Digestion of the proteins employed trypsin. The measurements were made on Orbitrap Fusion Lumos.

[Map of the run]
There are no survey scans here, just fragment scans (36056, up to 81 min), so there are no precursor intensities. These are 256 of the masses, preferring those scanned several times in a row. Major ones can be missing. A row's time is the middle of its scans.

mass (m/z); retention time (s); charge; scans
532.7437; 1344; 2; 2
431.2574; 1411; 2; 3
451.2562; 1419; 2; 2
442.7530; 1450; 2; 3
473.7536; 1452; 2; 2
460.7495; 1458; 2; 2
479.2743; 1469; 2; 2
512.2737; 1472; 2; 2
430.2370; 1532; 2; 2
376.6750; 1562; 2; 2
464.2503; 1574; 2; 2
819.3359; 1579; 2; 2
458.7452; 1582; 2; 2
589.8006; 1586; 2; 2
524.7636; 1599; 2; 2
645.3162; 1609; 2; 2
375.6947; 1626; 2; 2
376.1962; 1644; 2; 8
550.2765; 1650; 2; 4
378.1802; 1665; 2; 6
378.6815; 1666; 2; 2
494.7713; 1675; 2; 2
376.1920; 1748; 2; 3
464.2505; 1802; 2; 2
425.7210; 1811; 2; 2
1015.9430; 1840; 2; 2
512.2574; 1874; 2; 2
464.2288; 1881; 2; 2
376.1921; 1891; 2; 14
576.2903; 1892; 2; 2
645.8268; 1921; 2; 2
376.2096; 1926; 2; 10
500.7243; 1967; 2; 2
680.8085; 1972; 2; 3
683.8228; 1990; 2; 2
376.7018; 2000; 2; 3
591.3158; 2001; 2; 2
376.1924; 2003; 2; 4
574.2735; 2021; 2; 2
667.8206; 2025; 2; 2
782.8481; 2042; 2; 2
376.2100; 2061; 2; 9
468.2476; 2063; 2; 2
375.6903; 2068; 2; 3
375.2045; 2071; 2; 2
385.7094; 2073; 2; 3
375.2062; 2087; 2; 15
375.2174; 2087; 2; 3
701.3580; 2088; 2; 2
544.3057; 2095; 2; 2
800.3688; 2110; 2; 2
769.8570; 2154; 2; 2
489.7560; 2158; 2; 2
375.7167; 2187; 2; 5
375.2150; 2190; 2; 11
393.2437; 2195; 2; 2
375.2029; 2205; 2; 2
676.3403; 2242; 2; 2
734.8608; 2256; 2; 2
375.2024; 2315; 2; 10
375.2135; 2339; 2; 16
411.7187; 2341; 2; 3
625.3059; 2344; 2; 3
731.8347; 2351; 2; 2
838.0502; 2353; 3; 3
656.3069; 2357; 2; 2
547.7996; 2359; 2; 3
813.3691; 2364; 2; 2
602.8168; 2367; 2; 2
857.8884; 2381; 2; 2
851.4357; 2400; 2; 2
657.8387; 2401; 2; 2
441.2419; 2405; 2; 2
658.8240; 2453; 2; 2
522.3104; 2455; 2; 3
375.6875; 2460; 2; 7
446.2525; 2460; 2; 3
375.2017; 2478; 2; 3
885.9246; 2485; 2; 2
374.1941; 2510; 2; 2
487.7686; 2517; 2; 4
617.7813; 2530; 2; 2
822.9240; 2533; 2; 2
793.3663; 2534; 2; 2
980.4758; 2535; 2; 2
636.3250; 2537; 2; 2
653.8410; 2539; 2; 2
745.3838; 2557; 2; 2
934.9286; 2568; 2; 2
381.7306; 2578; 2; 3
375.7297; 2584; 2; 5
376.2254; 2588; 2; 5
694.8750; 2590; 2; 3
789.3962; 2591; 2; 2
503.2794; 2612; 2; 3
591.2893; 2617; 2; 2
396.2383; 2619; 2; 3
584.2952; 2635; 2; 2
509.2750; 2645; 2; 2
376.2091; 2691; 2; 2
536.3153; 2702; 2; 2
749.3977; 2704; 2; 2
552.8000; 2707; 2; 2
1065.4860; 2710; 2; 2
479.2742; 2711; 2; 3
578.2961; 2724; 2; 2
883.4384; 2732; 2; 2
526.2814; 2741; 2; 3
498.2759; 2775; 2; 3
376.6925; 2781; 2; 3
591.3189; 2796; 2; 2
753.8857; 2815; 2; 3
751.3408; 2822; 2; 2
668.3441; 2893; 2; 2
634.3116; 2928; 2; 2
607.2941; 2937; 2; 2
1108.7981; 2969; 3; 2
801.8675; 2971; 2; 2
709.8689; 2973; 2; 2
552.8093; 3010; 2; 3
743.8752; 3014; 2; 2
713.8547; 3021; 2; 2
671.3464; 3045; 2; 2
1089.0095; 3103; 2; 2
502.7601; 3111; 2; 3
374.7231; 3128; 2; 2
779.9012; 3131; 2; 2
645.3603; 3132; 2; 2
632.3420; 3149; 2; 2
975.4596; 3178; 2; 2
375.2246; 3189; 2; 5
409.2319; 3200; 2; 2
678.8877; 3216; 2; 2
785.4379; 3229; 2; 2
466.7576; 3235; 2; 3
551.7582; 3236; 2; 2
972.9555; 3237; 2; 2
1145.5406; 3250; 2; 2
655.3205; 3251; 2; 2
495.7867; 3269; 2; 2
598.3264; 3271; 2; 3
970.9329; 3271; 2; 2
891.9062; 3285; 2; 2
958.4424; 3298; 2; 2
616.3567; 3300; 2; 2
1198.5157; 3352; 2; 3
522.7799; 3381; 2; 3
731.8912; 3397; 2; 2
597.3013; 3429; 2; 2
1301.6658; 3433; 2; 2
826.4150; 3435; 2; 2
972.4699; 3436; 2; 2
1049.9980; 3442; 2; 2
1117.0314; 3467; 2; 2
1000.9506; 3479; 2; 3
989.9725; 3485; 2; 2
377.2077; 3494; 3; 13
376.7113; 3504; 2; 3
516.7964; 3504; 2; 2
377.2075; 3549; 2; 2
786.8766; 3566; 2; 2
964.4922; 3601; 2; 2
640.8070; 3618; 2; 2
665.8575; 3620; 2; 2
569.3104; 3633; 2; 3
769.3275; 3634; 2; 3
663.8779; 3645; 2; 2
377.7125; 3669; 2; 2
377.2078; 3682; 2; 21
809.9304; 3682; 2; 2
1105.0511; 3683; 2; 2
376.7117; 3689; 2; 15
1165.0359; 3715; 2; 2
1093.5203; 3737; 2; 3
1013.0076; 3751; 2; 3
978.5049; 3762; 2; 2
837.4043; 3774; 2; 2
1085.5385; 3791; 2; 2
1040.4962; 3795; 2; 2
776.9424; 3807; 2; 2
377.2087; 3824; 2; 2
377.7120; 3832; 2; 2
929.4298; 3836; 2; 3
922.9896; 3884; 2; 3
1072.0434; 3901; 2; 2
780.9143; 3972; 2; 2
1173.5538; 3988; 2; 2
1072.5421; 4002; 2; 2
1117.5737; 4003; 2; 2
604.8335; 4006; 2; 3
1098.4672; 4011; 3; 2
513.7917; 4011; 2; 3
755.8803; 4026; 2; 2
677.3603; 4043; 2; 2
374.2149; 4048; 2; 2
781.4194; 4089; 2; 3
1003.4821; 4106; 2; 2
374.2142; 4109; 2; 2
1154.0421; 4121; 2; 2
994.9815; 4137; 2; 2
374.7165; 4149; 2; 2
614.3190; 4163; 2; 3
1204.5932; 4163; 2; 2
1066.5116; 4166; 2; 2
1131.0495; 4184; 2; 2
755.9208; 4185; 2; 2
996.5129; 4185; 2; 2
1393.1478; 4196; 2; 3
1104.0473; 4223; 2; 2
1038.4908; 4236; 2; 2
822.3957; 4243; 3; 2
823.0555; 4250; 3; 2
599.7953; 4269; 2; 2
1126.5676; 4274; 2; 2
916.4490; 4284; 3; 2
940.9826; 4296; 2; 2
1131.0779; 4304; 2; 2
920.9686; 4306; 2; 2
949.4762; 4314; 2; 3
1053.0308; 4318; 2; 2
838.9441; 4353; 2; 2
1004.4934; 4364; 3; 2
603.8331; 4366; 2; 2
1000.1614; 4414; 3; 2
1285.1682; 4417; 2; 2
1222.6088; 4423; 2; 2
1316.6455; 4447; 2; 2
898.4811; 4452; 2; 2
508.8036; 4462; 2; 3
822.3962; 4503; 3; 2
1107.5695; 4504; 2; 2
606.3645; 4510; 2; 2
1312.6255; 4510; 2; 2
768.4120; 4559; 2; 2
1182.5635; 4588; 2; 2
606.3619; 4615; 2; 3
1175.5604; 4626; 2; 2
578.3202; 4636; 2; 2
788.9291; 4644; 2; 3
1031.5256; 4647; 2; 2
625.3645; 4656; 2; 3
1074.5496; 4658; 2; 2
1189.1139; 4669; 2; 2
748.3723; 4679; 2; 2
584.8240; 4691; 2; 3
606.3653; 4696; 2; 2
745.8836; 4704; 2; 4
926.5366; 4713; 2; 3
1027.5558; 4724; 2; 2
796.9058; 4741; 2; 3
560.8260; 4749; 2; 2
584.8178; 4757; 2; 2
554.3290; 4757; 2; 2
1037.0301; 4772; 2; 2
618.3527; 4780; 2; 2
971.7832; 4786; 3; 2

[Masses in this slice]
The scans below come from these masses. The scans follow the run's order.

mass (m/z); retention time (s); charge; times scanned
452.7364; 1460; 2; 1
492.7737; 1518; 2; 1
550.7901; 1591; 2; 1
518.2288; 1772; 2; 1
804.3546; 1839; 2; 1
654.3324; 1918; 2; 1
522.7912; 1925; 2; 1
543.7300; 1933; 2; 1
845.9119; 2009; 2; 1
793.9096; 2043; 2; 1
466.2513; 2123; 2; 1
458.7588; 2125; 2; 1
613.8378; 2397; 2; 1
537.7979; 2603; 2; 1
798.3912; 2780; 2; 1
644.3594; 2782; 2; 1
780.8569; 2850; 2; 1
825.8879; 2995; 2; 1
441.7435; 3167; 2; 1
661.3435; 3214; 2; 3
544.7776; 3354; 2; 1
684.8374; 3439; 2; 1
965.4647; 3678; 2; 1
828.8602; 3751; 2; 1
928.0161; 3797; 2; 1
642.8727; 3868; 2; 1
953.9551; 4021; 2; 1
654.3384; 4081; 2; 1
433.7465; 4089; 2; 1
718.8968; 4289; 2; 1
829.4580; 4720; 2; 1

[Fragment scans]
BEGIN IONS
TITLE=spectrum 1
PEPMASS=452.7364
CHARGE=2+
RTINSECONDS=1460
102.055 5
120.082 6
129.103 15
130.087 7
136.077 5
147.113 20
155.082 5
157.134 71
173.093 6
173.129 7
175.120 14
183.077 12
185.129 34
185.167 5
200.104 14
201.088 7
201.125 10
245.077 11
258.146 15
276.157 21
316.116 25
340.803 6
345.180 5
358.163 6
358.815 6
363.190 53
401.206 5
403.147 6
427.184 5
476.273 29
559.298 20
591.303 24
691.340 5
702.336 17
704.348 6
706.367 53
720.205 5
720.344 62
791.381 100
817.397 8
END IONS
Annotation: 147.113 y1 +K, 276.157 y2 +E, 476.273 y4 +SL, 720.344 y6 +DE, 791.381 y7 +A, 185.129 b2 +LA, 129.103 y1-18, 130.087 y1-17, 258.146 y2-18, 702.336 y6-18, 157.134 a2, 173.129 internal SL-28, 201.125 internal SL, 245.077 internal DE, 316.116 internal ADE, 403.147 internal ADES, 102.055 Imm-E
Plausible peptides:
  LADESLEK (70%)
  EDLASLEK (20%)
  EALDLSEK (5%)
More than one sequence is compatible with the scan.

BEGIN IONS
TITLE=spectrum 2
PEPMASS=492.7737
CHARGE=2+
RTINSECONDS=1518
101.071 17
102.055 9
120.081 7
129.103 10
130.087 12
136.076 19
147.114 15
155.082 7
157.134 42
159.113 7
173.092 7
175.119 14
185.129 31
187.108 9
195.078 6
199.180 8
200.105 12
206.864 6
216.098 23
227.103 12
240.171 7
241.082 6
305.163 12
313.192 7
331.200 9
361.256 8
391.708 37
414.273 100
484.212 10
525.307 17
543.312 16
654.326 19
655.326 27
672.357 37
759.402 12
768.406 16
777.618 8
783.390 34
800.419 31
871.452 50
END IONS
Annotation: 147.114 y1 +K, 414.273 y4 +PGI, 543.312 y5 +E, 672.357 y6 +E, 800.419 y7 +Q, 871.452 y8 +A, 185.129 b2 +LA, 313.192 b3 +Q, 129.103 y1-18, 130.087 y1-17, 525.307 y5-18, 655.326 y6-17, 783.390 y7-17, 391.708 y7-18^2, 157.134 a2, 155.082 internal PG, 200.105 internal AQ, 227.103 internal EP, 101.071 Imm-Q, 102.055 Imm-E
Plausible peptides:
  LAQEEPGIK (99%)

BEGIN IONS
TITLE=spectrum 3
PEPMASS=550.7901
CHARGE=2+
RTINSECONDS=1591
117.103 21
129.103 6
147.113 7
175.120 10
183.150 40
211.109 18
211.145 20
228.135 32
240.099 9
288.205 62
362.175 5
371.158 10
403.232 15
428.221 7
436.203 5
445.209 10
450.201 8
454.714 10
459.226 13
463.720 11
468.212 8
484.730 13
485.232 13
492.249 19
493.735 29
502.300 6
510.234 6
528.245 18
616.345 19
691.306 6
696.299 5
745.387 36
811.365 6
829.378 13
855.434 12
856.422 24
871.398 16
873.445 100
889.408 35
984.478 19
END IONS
Annotation: 175.120 y1 +R, 288.205 y2 +L, 403.232 y3 +D, 502.300 y4 +V, 616.345 y5 +N, 745.387 y6 +E, 873.445 y7 +Q, 228.135 b2 +VQ, 485.232 b4 +QE, 855.434 y7-18, 856.422 y7-17, 428.221 y7-18^2, 984.478 y8-17, 492.249 y8-18^2, 211.109 b2-17, 468.212 b4-17
Plausible peptides:
  VQQENVDLR (99%)

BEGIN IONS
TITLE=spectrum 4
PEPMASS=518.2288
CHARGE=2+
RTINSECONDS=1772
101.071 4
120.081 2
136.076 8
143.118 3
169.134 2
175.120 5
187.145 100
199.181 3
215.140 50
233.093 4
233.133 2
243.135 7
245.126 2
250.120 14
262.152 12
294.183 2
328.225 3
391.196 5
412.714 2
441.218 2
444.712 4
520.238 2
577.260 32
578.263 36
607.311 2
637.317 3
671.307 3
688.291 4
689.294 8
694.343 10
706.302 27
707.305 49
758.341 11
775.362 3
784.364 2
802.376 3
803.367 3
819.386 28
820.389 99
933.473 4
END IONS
Annotation: 294.183 y2 +FK, 441.218 y3 +M(+15.99), 671.307 y5 +TE, 758.341 y6 +S, 607.311 y5-64, 694.343 y6-64, 250.120 a2, 120.081 Imm-F, 136.076 Imm-Y
Plausible peptides:
  NYSTEM(+15.99)FK (90%)
Probably co-isolated: TLLEGEESR (2+, m/z 517.26): 175.120 y1, 215.140 b2, 262.152 y2, 328.225 b3, 391.196 y3, 520.238 y4, 577.260 y5, 706.302 y6, 819.386 y7

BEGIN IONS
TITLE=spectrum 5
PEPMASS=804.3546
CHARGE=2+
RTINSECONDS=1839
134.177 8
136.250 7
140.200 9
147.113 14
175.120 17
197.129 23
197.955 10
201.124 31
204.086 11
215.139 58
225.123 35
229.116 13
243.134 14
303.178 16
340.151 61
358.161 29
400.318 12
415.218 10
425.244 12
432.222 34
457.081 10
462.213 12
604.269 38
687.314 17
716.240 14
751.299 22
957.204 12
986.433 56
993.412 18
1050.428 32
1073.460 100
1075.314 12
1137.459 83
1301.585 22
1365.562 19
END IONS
Annotation: 175.120 y1 +R, 303.178 y3 +GA, 432.222 y4 +E, 604.269 y6 +GD, 751.299 y7 +M(+15.99), 993.412 y9 +NQ, 1050.428 y10 +G, 1137.459 y11 +S, 1365.562 y13 +DI, 243.134 b2 +EL, 358.161 b3 +D, 1073.460 y11-64, 225.123 b2-18, 340.151 b3-18, 986.433 b9-18, 215.139 a2, 201.124 internal IS, 229.116 internal LD
Plausible peptides:
  ELDISGNQM(+15.99)GDEGAR (99%)

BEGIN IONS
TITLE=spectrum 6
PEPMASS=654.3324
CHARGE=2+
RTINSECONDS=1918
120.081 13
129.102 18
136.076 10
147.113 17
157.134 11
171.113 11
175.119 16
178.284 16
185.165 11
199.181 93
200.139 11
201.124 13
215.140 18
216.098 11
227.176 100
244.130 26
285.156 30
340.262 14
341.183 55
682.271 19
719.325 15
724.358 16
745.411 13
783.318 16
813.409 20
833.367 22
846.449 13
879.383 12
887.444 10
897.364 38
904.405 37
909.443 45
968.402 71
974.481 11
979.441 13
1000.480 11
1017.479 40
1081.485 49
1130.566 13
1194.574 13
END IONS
Annotation: 147.113 y1 +K, 682.271 y6, 783.318 y7 +T, 897.364 y8 +N, 968.402 y9 +A, 1081.485 y10 +I, 1194.574 y11 +L, 227.176 b2 +IL, 340.262 b3 +I, 129.102 y1-18, 244.130 y2-18, 719.325 y7-64, 833.367 y8-64, 904.405 y9-64, 1130.566 y11-64, 199.181 a2, 216.098 internal NT
Plausible peptides:
  ILIANTGM(+15.99)DTDK (80%)
  ILIANTSM(+15.99)DADK (10%)
More than one sequence is compatible with the scan.

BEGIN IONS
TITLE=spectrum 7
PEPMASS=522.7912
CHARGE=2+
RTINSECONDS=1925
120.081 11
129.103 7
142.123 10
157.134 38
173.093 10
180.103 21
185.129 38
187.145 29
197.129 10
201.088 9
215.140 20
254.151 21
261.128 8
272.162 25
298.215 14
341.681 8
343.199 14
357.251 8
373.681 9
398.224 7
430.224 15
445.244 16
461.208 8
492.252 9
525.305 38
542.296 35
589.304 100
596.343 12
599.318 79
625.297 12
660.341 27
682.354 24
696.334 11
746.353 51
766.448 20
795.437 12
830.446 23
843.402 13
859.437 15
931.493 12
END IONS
Annotation: 492.252 y4, 589.304 y5 +P, 660.341 y6 +A, 931.493 y9 +SAL, 272.162 b3 +ISA, 129.103 y1-18, 525.305 y5-64, 596.343 y6-64, 254.151 b3-18, 343.199 internal SALA
Plausible peptides:
  ISALAPPTM(+15.99)K (95%)

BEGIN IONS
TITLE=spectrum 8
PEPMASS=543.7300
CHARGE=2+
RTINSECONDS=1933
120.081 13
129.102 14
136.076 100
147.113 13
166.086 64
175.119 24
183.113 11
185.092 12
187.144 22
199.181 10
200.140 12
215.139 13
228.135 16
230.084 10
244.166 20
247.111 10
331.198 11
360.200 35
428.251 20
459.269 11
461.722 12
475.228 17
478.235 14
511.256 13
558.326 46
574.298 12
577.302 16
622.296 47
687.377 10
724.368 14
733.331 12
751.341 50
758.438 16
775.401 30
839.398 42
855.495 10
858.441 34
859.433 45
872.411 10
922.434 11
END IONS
Annotation: 175.119 y1 +R, 360.200 y3 +GQ, 475.228 y4 +D, 622.296 y5 +F, 751.341 y6 +E, 733.331 y6-18, 120.081 Imm-F, 136.076 Imm-Y
Plausible peptides:
  DGYEFDGQR (99%)

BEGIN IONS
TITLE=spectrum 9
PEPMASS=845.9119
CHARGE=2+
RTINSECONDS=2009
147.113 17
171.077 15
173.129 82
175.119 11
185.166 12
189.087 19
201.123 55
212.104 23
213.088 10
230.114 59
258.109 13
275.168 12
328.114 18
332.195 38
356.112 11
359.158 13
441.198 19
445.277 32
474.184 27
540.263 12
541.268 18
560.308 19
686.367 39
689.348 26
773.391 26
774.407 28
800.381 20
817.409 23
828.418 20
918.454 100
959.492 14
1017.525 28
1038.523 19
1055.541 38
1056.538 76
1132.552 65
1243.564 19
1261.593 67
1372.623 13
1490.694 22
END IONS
Annotation: 147.113 y1 +K, 275.168 y3 +GA, 332.195 y4 +G, 445.277 y5 +L, 560.308 y6 +D, 689.348 y7 +E, 817.409 y8 +Q, 918.454 y9 +T, 1017.525 y10 +V, 1132.552 y11 +D, 1261.593 y12 +E, 1490.694 y14 +TQ, 201.123 b2 +TV, 800.381 y8-17, 1372.623 y13-17, 541.268 b5-18, 173.129 a2, 212.104 internal TQ-18, 230.114 internal TQ, 258.109 internal QE, 359.158 internal TQE, 474.184 internal TQED
Plausible peptides:
  TVTQEDVTQEDLGGAK (99%)

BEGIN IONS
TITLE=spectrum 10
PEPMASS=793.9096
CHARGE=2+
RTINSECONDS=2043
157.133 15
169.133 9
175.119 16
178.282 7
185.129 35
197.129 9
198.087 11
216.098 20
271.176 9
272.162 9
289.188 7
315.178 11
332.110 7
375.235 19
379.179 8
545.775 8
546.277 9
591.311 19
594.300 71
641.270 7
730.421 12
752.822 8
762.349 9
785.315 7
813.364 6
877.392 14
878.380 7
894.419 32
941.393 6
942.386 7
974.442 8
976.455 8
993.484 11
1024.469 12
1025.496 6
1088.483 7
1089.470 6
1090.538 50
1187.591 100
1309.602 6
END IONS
Annotation: 175.119 y1 +R, 375.235 y3 +SI, 591.311 y5 +TD, 894.419 y8 +TSD, 993.484 y9 +V, 1090.538 y10 +P, 545.775 y10^2, 1187.591 y11 +P, 594.300 y11^2, 185.129 b2 +LA, 272.162 b3 +S, 271.176 y2-17, 877.392 y8-17, 976.455 y9-17, 157.133 a2, 169.133 internal PV-28, 197.129 internal PV, 198.087 internal SQ-18, 216.098 internal SQ, 332.110 internal DTD, 546.277 y10^2 13C
Plausible peptides:
  LASQPPVTSDTDSIR (99%)

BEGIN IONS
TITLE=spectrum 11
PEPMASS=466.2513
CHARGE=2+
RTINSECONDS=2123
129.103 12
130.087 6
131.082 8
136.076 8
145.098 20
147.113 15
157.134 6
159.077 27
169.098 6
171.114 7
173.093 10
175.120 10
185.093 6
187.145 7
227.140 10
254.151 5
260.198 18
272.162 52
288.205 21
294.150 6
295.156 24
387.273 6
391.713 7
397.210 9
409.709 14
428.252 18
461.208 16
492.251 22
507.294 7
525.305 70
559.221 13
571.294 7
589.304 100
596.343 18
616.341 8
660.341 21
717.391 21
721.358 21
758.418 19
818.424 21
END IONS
Against scan 7, the neutral mass is about 113.08 Da lighter. The peaks in common include scan 7's y4, y5 and y6. Shifted by that mass: that scan's b3 to 159.077 (b2 here).
Annotation: 147.113 y1 +K, 294.150 y2 +M(+15.99), 492.251 y4 +PT, 589.304 y5 +P, 295.156 y5^2, 660.341 y6 +A, 159.077 b2 +SA, 272.162 b3 +L, 129.103 y1-18, 130.087 y1-17, 428.252 y4-64, 525.305 y5-64, 571.294 y5-18, 596.343 y6-64, 254.151 b3-18, 131.082 a2, 169.098 internal AP
Plausible peptides:
  SALAPPTM(+15.99)K (99%)

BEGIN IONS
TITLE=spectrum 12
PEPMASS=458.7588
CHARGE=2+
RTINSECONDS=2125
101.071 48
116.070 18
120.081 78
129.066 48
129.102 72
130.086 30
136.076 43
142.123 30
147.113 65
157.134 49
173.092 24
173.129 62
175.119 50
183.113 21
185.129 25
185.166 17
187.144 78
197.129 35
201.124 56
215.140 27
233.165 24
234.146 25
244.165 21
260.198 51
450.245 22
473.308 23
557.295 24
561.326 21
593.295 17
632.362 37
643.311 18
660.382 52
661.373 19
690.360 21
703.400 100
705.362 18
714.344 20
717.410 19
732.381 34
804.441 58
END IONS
Annotation: 147.113 y1 +K, 260.198 y2 +L, 473.308 y4 +VN, 129.066 b2 +GA, 129.102 y1-18, 130.086 y1-17, 101.071 a2, 450.245 p-17^2
Plausible peptides:
  GADTVVNLK (98%)

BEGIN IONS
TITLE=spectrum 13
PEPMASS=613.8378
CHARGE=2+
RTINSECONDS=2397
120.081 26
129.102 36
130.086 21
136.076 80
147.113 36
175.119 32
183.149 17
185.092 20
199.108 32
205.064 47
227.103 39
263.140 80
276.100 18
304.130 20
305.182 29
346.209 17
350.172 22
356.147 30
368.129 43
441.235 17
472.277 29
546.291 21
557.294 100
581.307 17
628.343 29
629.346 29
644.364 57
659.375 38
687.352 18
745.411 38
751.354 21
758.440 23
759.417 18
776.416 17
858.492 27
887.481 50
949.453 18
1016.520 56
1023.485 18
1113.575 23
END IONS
Annotation: 147.113 y1 +K, 346.209 y3 +AQ, 546.291 y5 +AQ(+0.98), 659.375 y6 +L, 758.440 y7 +V, 887.481 y8 +E, 1016.520 y9 +E, 1113.575 y10 +P, 557.294 y10^2, 129.102 y1-18, 130.086 y1-17, 183.149 a2, 356.147 internal PEE
Plausible peptides:
  LPEEVLAQ(+0.98)AQK (95%)

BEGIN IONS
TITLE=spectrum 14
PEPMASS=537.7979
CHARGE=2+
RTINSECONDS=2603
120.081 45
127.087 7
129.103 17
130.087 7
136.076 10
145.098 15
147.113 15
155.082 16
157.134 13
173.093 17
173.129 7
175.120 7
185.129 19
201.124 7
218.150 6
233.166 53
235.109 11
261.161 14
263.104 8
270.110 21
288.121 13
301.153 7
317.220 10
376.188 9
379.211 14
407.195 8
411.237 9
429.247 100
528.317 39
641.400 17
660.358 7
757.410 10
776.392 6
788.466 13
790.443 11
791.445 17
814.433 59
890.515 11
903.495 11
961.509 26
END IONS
Annotation: 147.113 y1 +K, 218.150 y2 +A, 317.220 y3 +V, 660.358 y6 +DEV, 757.410 y7 +P, 379.211 y7^2, 814.433 y8 +G, 961.509 y9 +F, 261.161 b2 +IF, 129.103 y1-18, 130.087 y1-17, 201.124 y2-17, 233.166 a2, 270.110 internal GPD, 120.081 Imm-F
Plausible peptides:
  IFGPDEVVAK (99%)

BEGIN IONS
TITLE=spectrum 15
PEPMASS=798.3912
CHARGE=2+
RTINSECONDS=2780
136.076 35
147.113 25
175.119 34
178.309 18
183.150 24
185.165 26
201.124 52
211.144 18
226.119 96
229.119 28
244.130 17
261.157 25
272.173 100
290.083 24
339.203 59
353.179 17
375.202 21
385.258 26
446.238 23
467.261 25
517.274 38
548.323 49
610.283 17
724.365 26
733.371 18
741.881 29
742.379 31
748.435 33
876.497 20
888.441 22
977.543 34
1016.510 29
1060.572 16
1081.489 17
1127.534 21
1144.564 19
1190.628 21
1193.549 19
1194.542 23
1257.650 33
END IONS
Annotation: 175.119 y1 +R, 272.173 y2 +P, 385.258 y3 +I, 548.323 y4 +Y, 748.435 y6 +SI, 876.497 y7 +Q, 977.543 y8 +T, 229.119 b2 +DI, 201.124 a2, 136.076 Imm-Y
Plausible peptides:
  DINEM(+15.99)TQSIYIPR (99%)

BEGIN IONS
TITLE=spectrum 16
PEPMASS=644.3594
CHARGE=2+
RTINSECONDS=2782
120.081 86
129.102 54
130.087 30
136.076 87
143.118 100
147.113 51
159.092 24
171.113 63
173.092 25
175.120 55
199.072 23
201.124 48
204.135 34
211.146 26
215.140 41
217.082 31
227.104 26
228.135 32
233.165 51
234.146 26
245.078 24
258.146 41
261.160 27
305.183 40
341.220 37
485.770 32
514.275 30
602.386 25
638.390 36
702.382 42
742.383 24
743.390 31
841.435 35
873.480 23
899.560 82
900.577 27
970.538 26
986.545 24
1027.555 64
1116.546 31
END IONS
Annotation: 147.113 y1 +K, 204.135 y2 +G, 305.183 y3 +T, 873.480 y8, 970.538 y9 +P, 485.770 y9^2, 1027.555 y10 +G, 514.275 y10^2, 261.160 b2 +LF, 742.383 b7, 129.102 y1-18, 130.087 y1-17, 233.165 a2, 341.220 internal VQL, 120.081 Imm-F
Plausible peptides:
  LFGPNNVQLTGK (99%)

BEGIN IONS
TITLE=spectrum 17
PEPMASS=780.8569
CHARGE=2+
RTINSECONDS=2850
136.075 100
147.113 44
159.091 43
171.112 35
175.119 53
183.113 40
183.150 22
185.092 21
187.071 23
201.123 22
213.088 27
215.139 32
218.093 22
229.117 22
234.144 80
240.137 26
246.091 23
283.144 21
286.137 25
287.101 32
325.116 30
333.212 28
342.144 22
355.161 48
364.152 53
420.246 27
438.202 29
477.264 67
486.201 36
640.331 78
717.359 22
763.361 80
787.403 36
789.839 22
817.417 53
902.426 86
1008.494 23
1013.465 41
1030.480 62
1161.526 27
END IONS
Annotation: 147.113 y1 +K, 234.144 y2 +S, 333.212 y3 +V, 420.246 y4 +S, 477.264 y5 +G, 640.331 y6 +Y, 787.403 y7 +F, 902.426 y8 +D, 1030.480 y9 +Q, 1161.526 y10 +M, 171.112 b2 +LG, 286.137 b3 +D, 1013.465 y9-17, 218.093 internal NM-28, 246.091 internal NM, 287.101 internal GDN, 136.075 Imm-Y
Plausible peptides:
  LGDNMQDFYGSVSK (99%)

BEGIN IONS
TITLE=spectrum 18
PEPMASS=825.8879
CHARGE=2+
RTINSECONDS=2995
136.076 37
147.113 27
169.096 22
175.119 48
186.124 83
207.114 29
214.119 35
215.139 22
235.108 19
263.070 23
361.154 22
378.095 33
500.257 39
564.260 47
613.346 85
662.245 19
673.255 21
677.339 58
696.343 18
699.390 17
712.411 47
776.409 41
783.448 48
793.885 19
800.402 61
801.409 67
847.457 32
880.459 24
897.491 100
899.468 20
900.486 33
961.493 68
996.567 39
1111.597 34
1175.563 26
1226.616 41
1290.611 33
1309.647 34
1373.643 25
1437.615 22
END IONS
Annotation: 175.119 y1 +R, 564.260 y4 +NQM(+15.99), 677.339 y5 +L, 776.409 y6 +V, 847.457 y7 +A, 961.493 y8 +N, 1290.611 y11 +DDV, 214.119 b2 +NV, 361.154 b3 +M(+15.99), 500.257 y4-64, 613.346 y5-64, 712.411 y6-64, 783.448 y7-64, 897.491 y8-64, 1226.616 y11-64, 1373.643 y12-64, 673.255 b6-17, 186.124 a2, 793.885 p-64^2, 378.095 internal M(+15.99)DD
Plausible peptides:
  NVM(+15.99)DDVNAVLNQM(+15.99)R (99%)

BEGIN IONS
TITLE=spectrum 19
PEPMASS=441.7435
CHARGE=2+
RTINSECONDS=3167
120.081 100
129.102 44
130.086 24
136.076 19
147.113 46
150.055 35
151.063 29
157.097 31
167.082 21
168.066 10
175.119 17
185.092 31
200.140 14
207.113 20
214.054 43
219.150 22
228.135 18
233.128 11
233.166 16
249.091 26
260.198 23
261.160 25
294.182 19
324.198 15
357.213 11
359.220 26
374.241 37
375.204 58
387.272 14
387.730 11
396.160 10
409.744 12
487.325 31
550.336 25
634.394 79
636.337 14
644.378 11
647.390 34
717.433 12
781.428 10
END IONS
Annotation: 147.113 y1 +K, 260.198 y2 +L, 374.241 y3 +N, 487.325 y4 +L, 634.394 y5 +F, 781.428 y6 +M(+15.99), 249.091 b2 +TM(+15.99), 396.160 b3 +F, 129.102 y1-18, 130.086 y1-17, 357.213 y3-17, 717.433 y6-64, 185.092 b2-64, 409.744 p-64^2, 375.204 internal FLN, 120.081 Imm-F
Plausible peptides:
  TM(+15.99)FLNLK (99%)

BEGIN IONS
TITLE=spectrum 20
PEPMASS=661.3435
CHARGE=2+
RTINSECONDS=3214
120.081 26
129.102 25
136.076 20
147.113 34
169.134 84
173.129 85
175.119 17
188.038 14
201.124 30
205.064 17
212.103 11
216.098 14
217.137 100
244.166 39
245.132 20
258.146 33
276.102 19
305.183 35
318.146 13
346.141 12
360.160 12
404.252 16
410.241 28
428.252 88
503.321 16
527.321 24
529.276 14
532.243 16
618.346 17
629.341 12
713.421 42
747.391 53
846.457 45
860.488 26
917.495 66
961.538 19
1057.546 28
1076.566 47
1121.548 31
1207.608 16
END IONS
Annotation: 147.113 y1 +K, 305.183 y3 +SA, 404.252 y4 +V, 503.321 y5 +V, 618.346 y6 +D, 747.391 y7 +E, 846.457 y8 +V, 917.495 y9 +A, 1121.548 y11 +GM(+15.99), 201.124 b2 +SL, 258.146 b3 +G, 129.102 y1-18, 173.129 a2, 629.341 p-64^2, 276.102 internal GM(+15.99)A, 318.146 internal LGM(+15.99)
Plausible peptides:
  SLGM(+15.99)AVEDVVSAK (90%)
Probably co-isolated: IMNTFSVVPSPK (2+, m/z 660.36): 244.166 y2, 245.132 b2, 428.252 y4, 527.321 y5, 713.421 y7, 860.488 y8, 961.538 y9

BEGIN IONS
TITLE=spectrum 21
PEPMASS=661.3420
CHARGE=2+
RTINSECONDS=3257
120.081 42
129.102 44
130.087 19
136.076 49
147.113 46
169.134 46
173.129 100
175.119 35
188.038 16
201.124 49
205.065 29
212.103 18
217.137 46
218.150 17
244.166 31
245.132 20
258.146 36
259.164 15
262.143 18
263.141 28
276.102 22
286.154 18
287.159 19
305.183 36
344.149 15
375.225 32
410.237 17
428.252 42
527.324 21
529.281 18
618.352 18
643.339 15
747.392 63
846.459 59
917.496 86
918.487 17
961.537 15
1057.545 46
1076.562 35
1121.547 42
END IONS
The same precursor as scan 20. Shared peaks include that scan's b3, y1, y3, y6, y7, y8, y9 and y11.
Annotation: 147.113 y1 +K, 218.150 y2 +A, 305.183 y3 +S, 618.352 y6 +DVV, 747.392 y7 +E, 846.459 y8 +V, 917.496 y9 +A, 1121.547 y11 +GM(+15.99), 201.124 b2 +SL, 258.146 b3 +G, 129.102 y1-18, 130.087 y1-17, 173.129 a2, 205.065 internal GM(+15.99), 276.102 internal GM(+15.99)A
Plausible peptides:
  SLGM(+15.99)AVEDVVSAK (99%)

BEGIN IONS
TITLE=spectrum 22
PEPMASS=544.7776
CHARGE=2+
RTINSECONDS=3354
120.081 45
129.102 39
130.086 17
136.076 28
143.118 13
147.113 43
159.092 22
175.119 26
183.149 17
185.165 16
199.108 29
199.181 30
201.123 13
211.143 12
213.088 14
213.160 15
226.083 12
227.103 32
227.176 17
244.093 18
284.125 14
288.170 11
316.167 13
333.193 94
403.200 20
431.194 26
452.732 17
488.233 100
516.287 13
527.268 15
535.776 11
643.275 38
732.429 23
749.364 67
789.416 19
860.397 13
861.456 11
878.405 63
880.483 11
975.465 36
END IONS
Annotation: 147.113 y1 +K, 333.193 y2 +W, 749.364 y6, 878.405 y7 +E, 975.465 y8 +P, 488.233 y8^2, 211.143 b2 +IP, 129.102 y1-18, 130.086 y1-17, 316.167 y2-17, 431.194 y3-17, 527.268 y4-18, 860.397 y7-18, 183.149 a2, 535.776 p-18^2, 199.108 internal PE-28, 213.088 internal PD, 227.103 internal PE, 284.125 internal PEG, 643.275 internal PEGFPD, 120.081 Imm-F, 159.092 Imm-W
Plausible peptides:
  IPEGFPDWK (99%)

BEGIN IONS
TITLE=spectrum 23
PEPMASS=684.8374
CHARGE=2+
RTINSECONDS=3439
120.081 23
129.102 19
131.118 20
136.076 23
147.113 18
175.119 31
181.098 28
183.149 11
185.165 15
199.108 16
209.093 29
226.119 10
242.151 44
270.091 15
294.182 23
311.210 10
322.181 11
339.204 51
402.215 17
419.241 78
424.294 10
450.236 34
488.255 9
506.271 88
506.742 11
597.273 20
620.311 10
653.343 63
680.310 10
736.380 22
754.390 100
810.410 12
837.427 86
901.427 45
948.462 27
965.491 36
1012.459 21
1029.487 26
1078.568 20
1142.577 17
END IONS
Annotation: 175.119 y1 +R, 419.241 y3 +PF, 506.271 y4 +S, 653.343 y5 +F, 754.390 y6 +T, 901.427 y7 +M(+15.99), 1029.487 y8 +Q, 1142.577 y9 +L, 620.311 y10^2 +P, 402.215 y3-17, 736.380 y6-18, 837.427 y7-64, 965.491 y8-64, 1012.459 y8-17, 1078.568 y9-64, 209.093 b2-18, 450.236 b4-18, 597.273 b5-18, 199.108 a2, 242.151 internal LQ, 339.204 internal PLQ, 120.081 Imm-F
Plausible peptides:
  EPLQM(+15.99)TFSPFR (99%)

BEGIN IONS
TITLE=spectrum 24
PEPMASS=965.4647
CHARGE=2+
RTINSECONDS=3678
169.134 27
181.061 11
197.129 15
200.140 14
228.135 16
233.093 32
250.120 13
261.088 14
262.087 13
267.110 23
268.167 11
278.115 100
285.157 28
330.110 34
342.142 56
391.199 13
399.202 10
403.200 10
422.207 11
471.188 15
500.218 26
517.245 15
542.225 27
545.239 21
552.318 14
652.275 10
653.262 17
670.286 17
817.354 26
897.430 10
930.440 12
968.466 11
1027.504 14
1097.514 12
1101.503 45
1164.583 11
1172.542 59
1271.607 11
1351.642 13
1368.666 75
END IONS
Annotation: 342.142 y3 +HEG, 471.188 y4 +E, 542.225 y5 +A, 670.286 y6 +Q, 817.354 y7 +F, 930.440 y8 +L, 1101.503 y10 +GN, 1172.542 y11 +A, 1271.607 y12 +V, 1368.666 y13 +P, 278.115 b2 +YN, 391.199 b3 +L, 652.275 y6-18, 653.262 y6-17, 1351.642 y13-17, 261.088 b2-17, 545.239 b5-17, 250.120 a2, 169.134 internal PV-28, 197.129 internal PV, 200.140 internal NL-28, 228.135 internal NL, 267.110 internal EH, 268.167 internal PVA, 285.157 internal NLG, 399.202 internal NLGN, 552.318 internal PVAGNL
Plausible peptides:
  YNLGNPVAGNLFQAEHEG (99%)

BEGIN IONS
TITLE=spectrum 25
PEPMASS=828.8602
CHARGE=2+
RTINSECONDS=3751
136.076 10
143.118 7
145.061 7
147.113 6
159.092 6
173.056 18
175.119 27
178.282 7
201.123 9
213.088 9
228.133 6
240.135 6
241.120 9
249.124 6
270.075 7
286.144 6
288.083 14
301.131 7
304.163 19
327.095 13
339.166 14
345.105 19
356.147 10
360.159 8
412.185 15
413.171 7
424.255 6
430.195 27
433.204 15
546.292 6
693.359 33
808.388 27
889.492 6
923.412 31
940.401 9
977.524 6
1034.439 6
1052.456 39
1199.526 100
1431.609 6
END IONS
Annotation: 175.119 y1 +R, 304.163 y2 +E, 433.204 y3 +E, 546.292 y4 +I, 693.359 y5 +F, 808.388 y6 +D, 923.412 y7 +D, 1052.456 y8 +E, 1199.526 y9 +F, 173.056 b2 +GD, 288.083 b3 +D, 345.105 b4 +G, 1034.439 y8-18, 270.075 b3-18, 327.095 b4-18, 145.061 a2
Plausible peptides:
  GDDGIFEDDFIEER (99%)

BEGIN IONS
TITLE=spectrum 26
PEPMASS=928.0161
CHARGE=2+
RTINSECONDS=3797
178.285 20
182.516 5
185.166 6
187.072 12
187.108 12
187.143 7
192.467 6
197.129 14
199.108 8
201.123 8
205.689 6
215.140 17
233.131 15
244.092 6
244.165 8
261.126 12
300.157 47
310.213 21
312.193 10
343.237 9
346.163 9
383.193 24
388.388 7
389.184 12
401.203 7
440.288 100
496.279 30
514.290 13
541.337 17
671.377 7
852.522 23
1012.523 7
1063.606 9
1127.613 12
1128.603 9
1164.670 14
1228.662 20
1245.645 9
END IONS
Annotation: 343.237 y3 +PVK, 440.288 y4 +P, 541.337 y5 +T, 852.522 y8 +PTL, 1127.613 y11 +GAM(+15.99), 1228.662 y12 +T, 671.377 y13^2 +I, 187.072 b2 +DA, 300.157 b3 +I, 514.290 b5 +LT, 1164.670 y12-64, 496.279 b5-18, 187.143 internal LT-28, 197.129 internal PV, 199.108 internal PT, 215.140 internal LT, 312.193 internal PTL
Plausible peptides:
  DAILTITGAM(+15.99)PTLTPPVK (95%)

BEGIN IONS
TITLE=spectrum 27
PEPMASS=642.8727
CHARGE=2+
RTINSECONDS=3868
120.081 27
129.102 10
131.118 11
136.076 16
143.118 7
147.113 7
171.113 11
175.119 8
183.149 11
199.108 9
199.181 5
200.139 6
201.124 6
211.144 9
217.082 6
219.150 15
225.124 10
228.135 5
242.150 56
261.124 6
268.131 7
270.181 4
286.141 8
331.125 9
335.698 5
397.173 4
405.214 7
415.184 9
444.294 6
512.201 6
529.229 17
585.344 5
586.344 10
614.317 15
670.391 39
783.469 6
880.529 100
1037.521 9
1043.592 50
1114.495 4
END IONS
Annotation: 175.119 y1 +R, 444.294 y4 +GVL, 670.391 y6 +PE, 335.698 y6^2, 783.469 y7 +I, 880.529 y8 +P, 1043.592 y9 +Y, 242.150 b2 +LQ, 405.214 b3 +Y, 225.124 b2-17, 183.149 internal PI-28, 211.144 internal PI, 261.124 internal YP, 268.131 internal EGV-18, 270.181 internal GVL, 286.141 internal EGV, 136.076 Imm-Y
Plausible peptides:
  LQYPIPEGVLR (99%)

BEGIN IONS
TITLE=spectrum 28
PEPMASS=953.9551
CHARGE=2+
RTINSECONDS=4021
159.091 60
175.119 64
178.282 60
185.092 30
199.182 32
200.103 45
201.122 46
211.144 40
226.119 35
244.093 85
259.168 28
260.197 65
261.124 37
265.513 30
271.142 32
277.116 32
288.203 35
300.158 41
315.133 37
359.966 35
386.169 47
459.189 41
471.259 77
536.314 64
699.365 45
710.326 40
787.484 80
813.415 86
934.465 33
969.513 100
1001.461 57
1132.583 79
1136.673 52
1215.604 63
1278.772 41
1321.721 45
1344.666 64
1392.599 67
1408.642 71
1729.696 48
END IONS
Annotation: 260.197 y2 +IK, 536.314 y4 +FE, 699.365 y5 +Y, 813.415 y6 +N, 969.513 y8 +GV, 1132.583 y9 +Y, 1408.642 y11 +EM(+15.99), 271.142 b3 +AAQ, 386.169 b4 +D, 1215.604 y10-64, 315.133 internal AQD
Plausible peptides:
  AAQDLEM(+15.99)YGVNYFEIK (99%)

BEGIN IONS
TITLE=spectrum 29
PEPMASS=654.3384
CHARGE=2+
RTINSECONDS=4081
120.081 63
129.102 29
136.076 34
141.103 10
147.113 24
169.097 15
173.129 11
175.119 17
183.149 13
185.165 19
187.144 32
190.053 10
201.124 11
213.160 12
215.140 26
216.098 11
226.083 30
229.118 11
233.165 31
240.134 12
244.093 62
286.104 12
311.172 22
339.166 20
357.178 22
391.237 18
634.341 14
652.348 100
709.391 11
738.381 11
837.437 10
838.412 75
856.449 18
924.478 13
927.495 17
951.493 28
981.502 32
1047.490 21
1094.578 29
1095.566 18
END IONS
Annotation: 147.113 y1 +K, 652.348 y6, 838.412 y8 +GE, 951.493 y9 +L, 244.093 b2 +EN, 357.178 b3 +L, 129.102 y1-18, 226.083 b2-18, 339.166 b3-18, 216.098 a2, 120.081 Imm-F
Plausible peptides:
  ENLLGEPGFGFK (90%)

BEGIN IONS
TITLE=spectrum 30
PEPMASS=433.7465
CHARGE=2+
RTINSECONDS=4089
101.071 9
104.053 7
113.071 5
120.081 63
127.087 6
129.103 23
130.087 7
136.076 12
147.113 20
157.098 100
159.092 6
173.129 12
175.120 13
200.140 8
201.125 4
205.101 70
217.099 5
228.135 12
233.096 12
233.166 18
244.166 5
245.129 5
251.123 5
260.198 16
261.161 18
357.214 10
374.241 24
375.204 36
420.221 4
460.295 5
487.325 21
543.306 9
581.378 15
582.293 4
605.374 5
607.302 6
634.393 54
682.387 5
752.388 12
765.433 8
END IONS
Relative to scan 19, the neutral mass is about 15.99 Da lighter. The peaks in common include that scan's y1, y2, y3, y4 and y5. Shifted by that mass: scan 19's b2 to 233.096, y6 to 765.433.
Annotation: 147.113 y1 +K, 260.198 y2 +L, 374.241 y3 +N, 487.325 y4 +L, 244.166 y4^2, 634.393 y5 +F, 765.433 y6 +M, 233.096 b2 +TM, 129.103 y1-18, 130.087 y1-17, 357.214 y3-17, 205.101 a2, 200.140 internal LN-28, 228.135 internal LN, 233.166 internal FL-28, 261.161 internal FL, 375.204 internal FLN, 104.053 Imm-M, 120.081 Imm-F
Plausible peptides:
  TMFLNLK (99%)

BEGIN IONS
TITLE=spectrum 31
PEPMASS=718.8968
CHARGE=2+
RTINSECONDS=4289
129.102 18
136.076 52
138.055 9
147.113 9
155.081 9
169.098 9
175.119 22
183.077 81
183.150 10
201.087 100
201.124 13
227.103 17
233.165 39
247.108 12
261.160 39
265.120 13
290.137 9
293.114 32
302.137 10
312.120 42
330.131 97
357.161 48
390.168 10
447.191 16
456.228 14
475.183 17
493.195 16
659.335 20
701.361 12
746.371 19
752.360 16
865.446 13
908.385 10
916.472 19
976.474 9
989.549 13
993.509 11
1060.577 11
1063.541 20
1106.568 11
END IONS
Annotation: 147.113 y1 +K, 659.335 y7, 746.371 y8 +S, 916.472 y10 +GI, 1063.541 y11 +F, 261.160 b2 +FL, 129.102 y1-18, 201.124 y2-17, 233.165 a2
Plausible peptides:
  FLLFGISPAGSEAK (90%)

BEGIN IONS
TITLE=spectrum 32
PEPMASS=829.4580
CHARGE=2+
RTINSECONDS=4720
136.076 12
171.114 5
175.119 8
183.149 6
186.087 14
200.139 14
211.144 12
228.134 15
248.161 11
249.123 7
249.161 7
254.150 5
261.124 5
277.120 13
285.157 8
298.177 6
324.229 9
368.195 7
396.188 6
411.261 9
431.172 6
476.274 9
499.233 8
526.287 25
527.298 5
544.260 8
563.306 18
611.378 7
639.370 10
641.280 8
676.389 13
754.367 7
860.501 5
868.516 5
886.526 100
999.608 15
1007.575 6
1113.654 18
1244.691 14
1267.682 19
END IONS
Annotation: 248.161 y2 +TK, 476.274 y4 +DL, 563.306 y5 +S, 676.389 y6 +L, 886.526 y8 +PL, 999.608 y9 +I, 228.134 b3 +GGI, 285.157 b4 +G, 544.260 b6 +QM, 868.516 y8-18, 396.188 b5-17, 641.280 b7-18, 754.367 b8-18, 200.139 a3, 171.114 internal GI, 183.149 internal IP-28, 186.087 internal GQ, 211.144 internal IP, 324.229 internal IPL, 411.261 internal PLLS, 526.287 internal PLLSD, 639.370 internal PLLSDL
Plausible peptides:
  GGIGQMDIPLLSDLTK (90%)

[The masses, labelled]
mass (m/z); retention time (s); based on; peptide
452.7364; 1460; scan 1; LADESLEK (uncertain)
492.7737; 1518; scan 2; LAQEEPGIK
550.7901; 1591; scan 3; VQQENVDLR
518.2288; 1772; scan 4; NYSTEM(+15.99)FK
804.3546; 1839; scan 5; ELDISGNQM(+15.99)GDEGAR
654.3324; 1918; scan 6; ILIANTGM(+15.99)DTDK (uncertain)
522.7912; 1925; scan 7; ISALAPPTM(+15.99)K
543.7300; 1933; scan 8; DGYEFDGQR
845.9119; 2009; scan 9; TVTQEDVTQEDLGGAK
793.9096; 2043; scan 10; LASQPPVTSDTDSIR
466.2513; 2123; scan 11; SALAPPTM(+15.99)K
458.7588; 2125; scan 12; GADTVVNLK
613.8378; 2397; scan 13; LPEEVLAQ(+0.98)AQK
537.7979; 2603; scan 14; IFGPDEVVAK
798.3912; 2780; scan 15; DINEM(+15.99)TQSIYIPR
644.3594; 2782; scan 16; LFGPNNVQLTGK
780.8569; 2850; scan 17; LGDNMQDFYGSVSK
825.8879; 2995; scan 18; NVM(+15.99)DDVNAVLNQM(+15.99)R
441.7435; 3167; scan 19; TM(+15.99)FLNLK
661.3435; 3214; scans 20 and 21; SLGM(+15.99)AVEDVVSAK
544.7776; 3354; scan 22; IPEGFPDWK
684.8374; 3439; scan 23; EPLQM(+15.99)TFSPFR
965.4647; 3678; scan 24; YNLGNPVAGNLFQAEHEG
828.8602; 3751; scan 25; GDDGIFEDDFIEER
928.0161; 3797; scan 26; DAILTITGAM(+15.99)PTLTPPVK
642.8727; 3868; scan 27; LQYPIPEGVLR
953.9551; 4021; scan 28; AAQDLEM(+15.99)YGVNYFEIK
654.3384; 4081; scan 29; ENLLGEPGFGFK
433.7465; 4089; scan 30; TMFLNLK
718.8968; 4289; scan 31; FLLFGISPAGSEAK
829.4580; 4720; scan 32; GGIGQMDIPLLSDLTK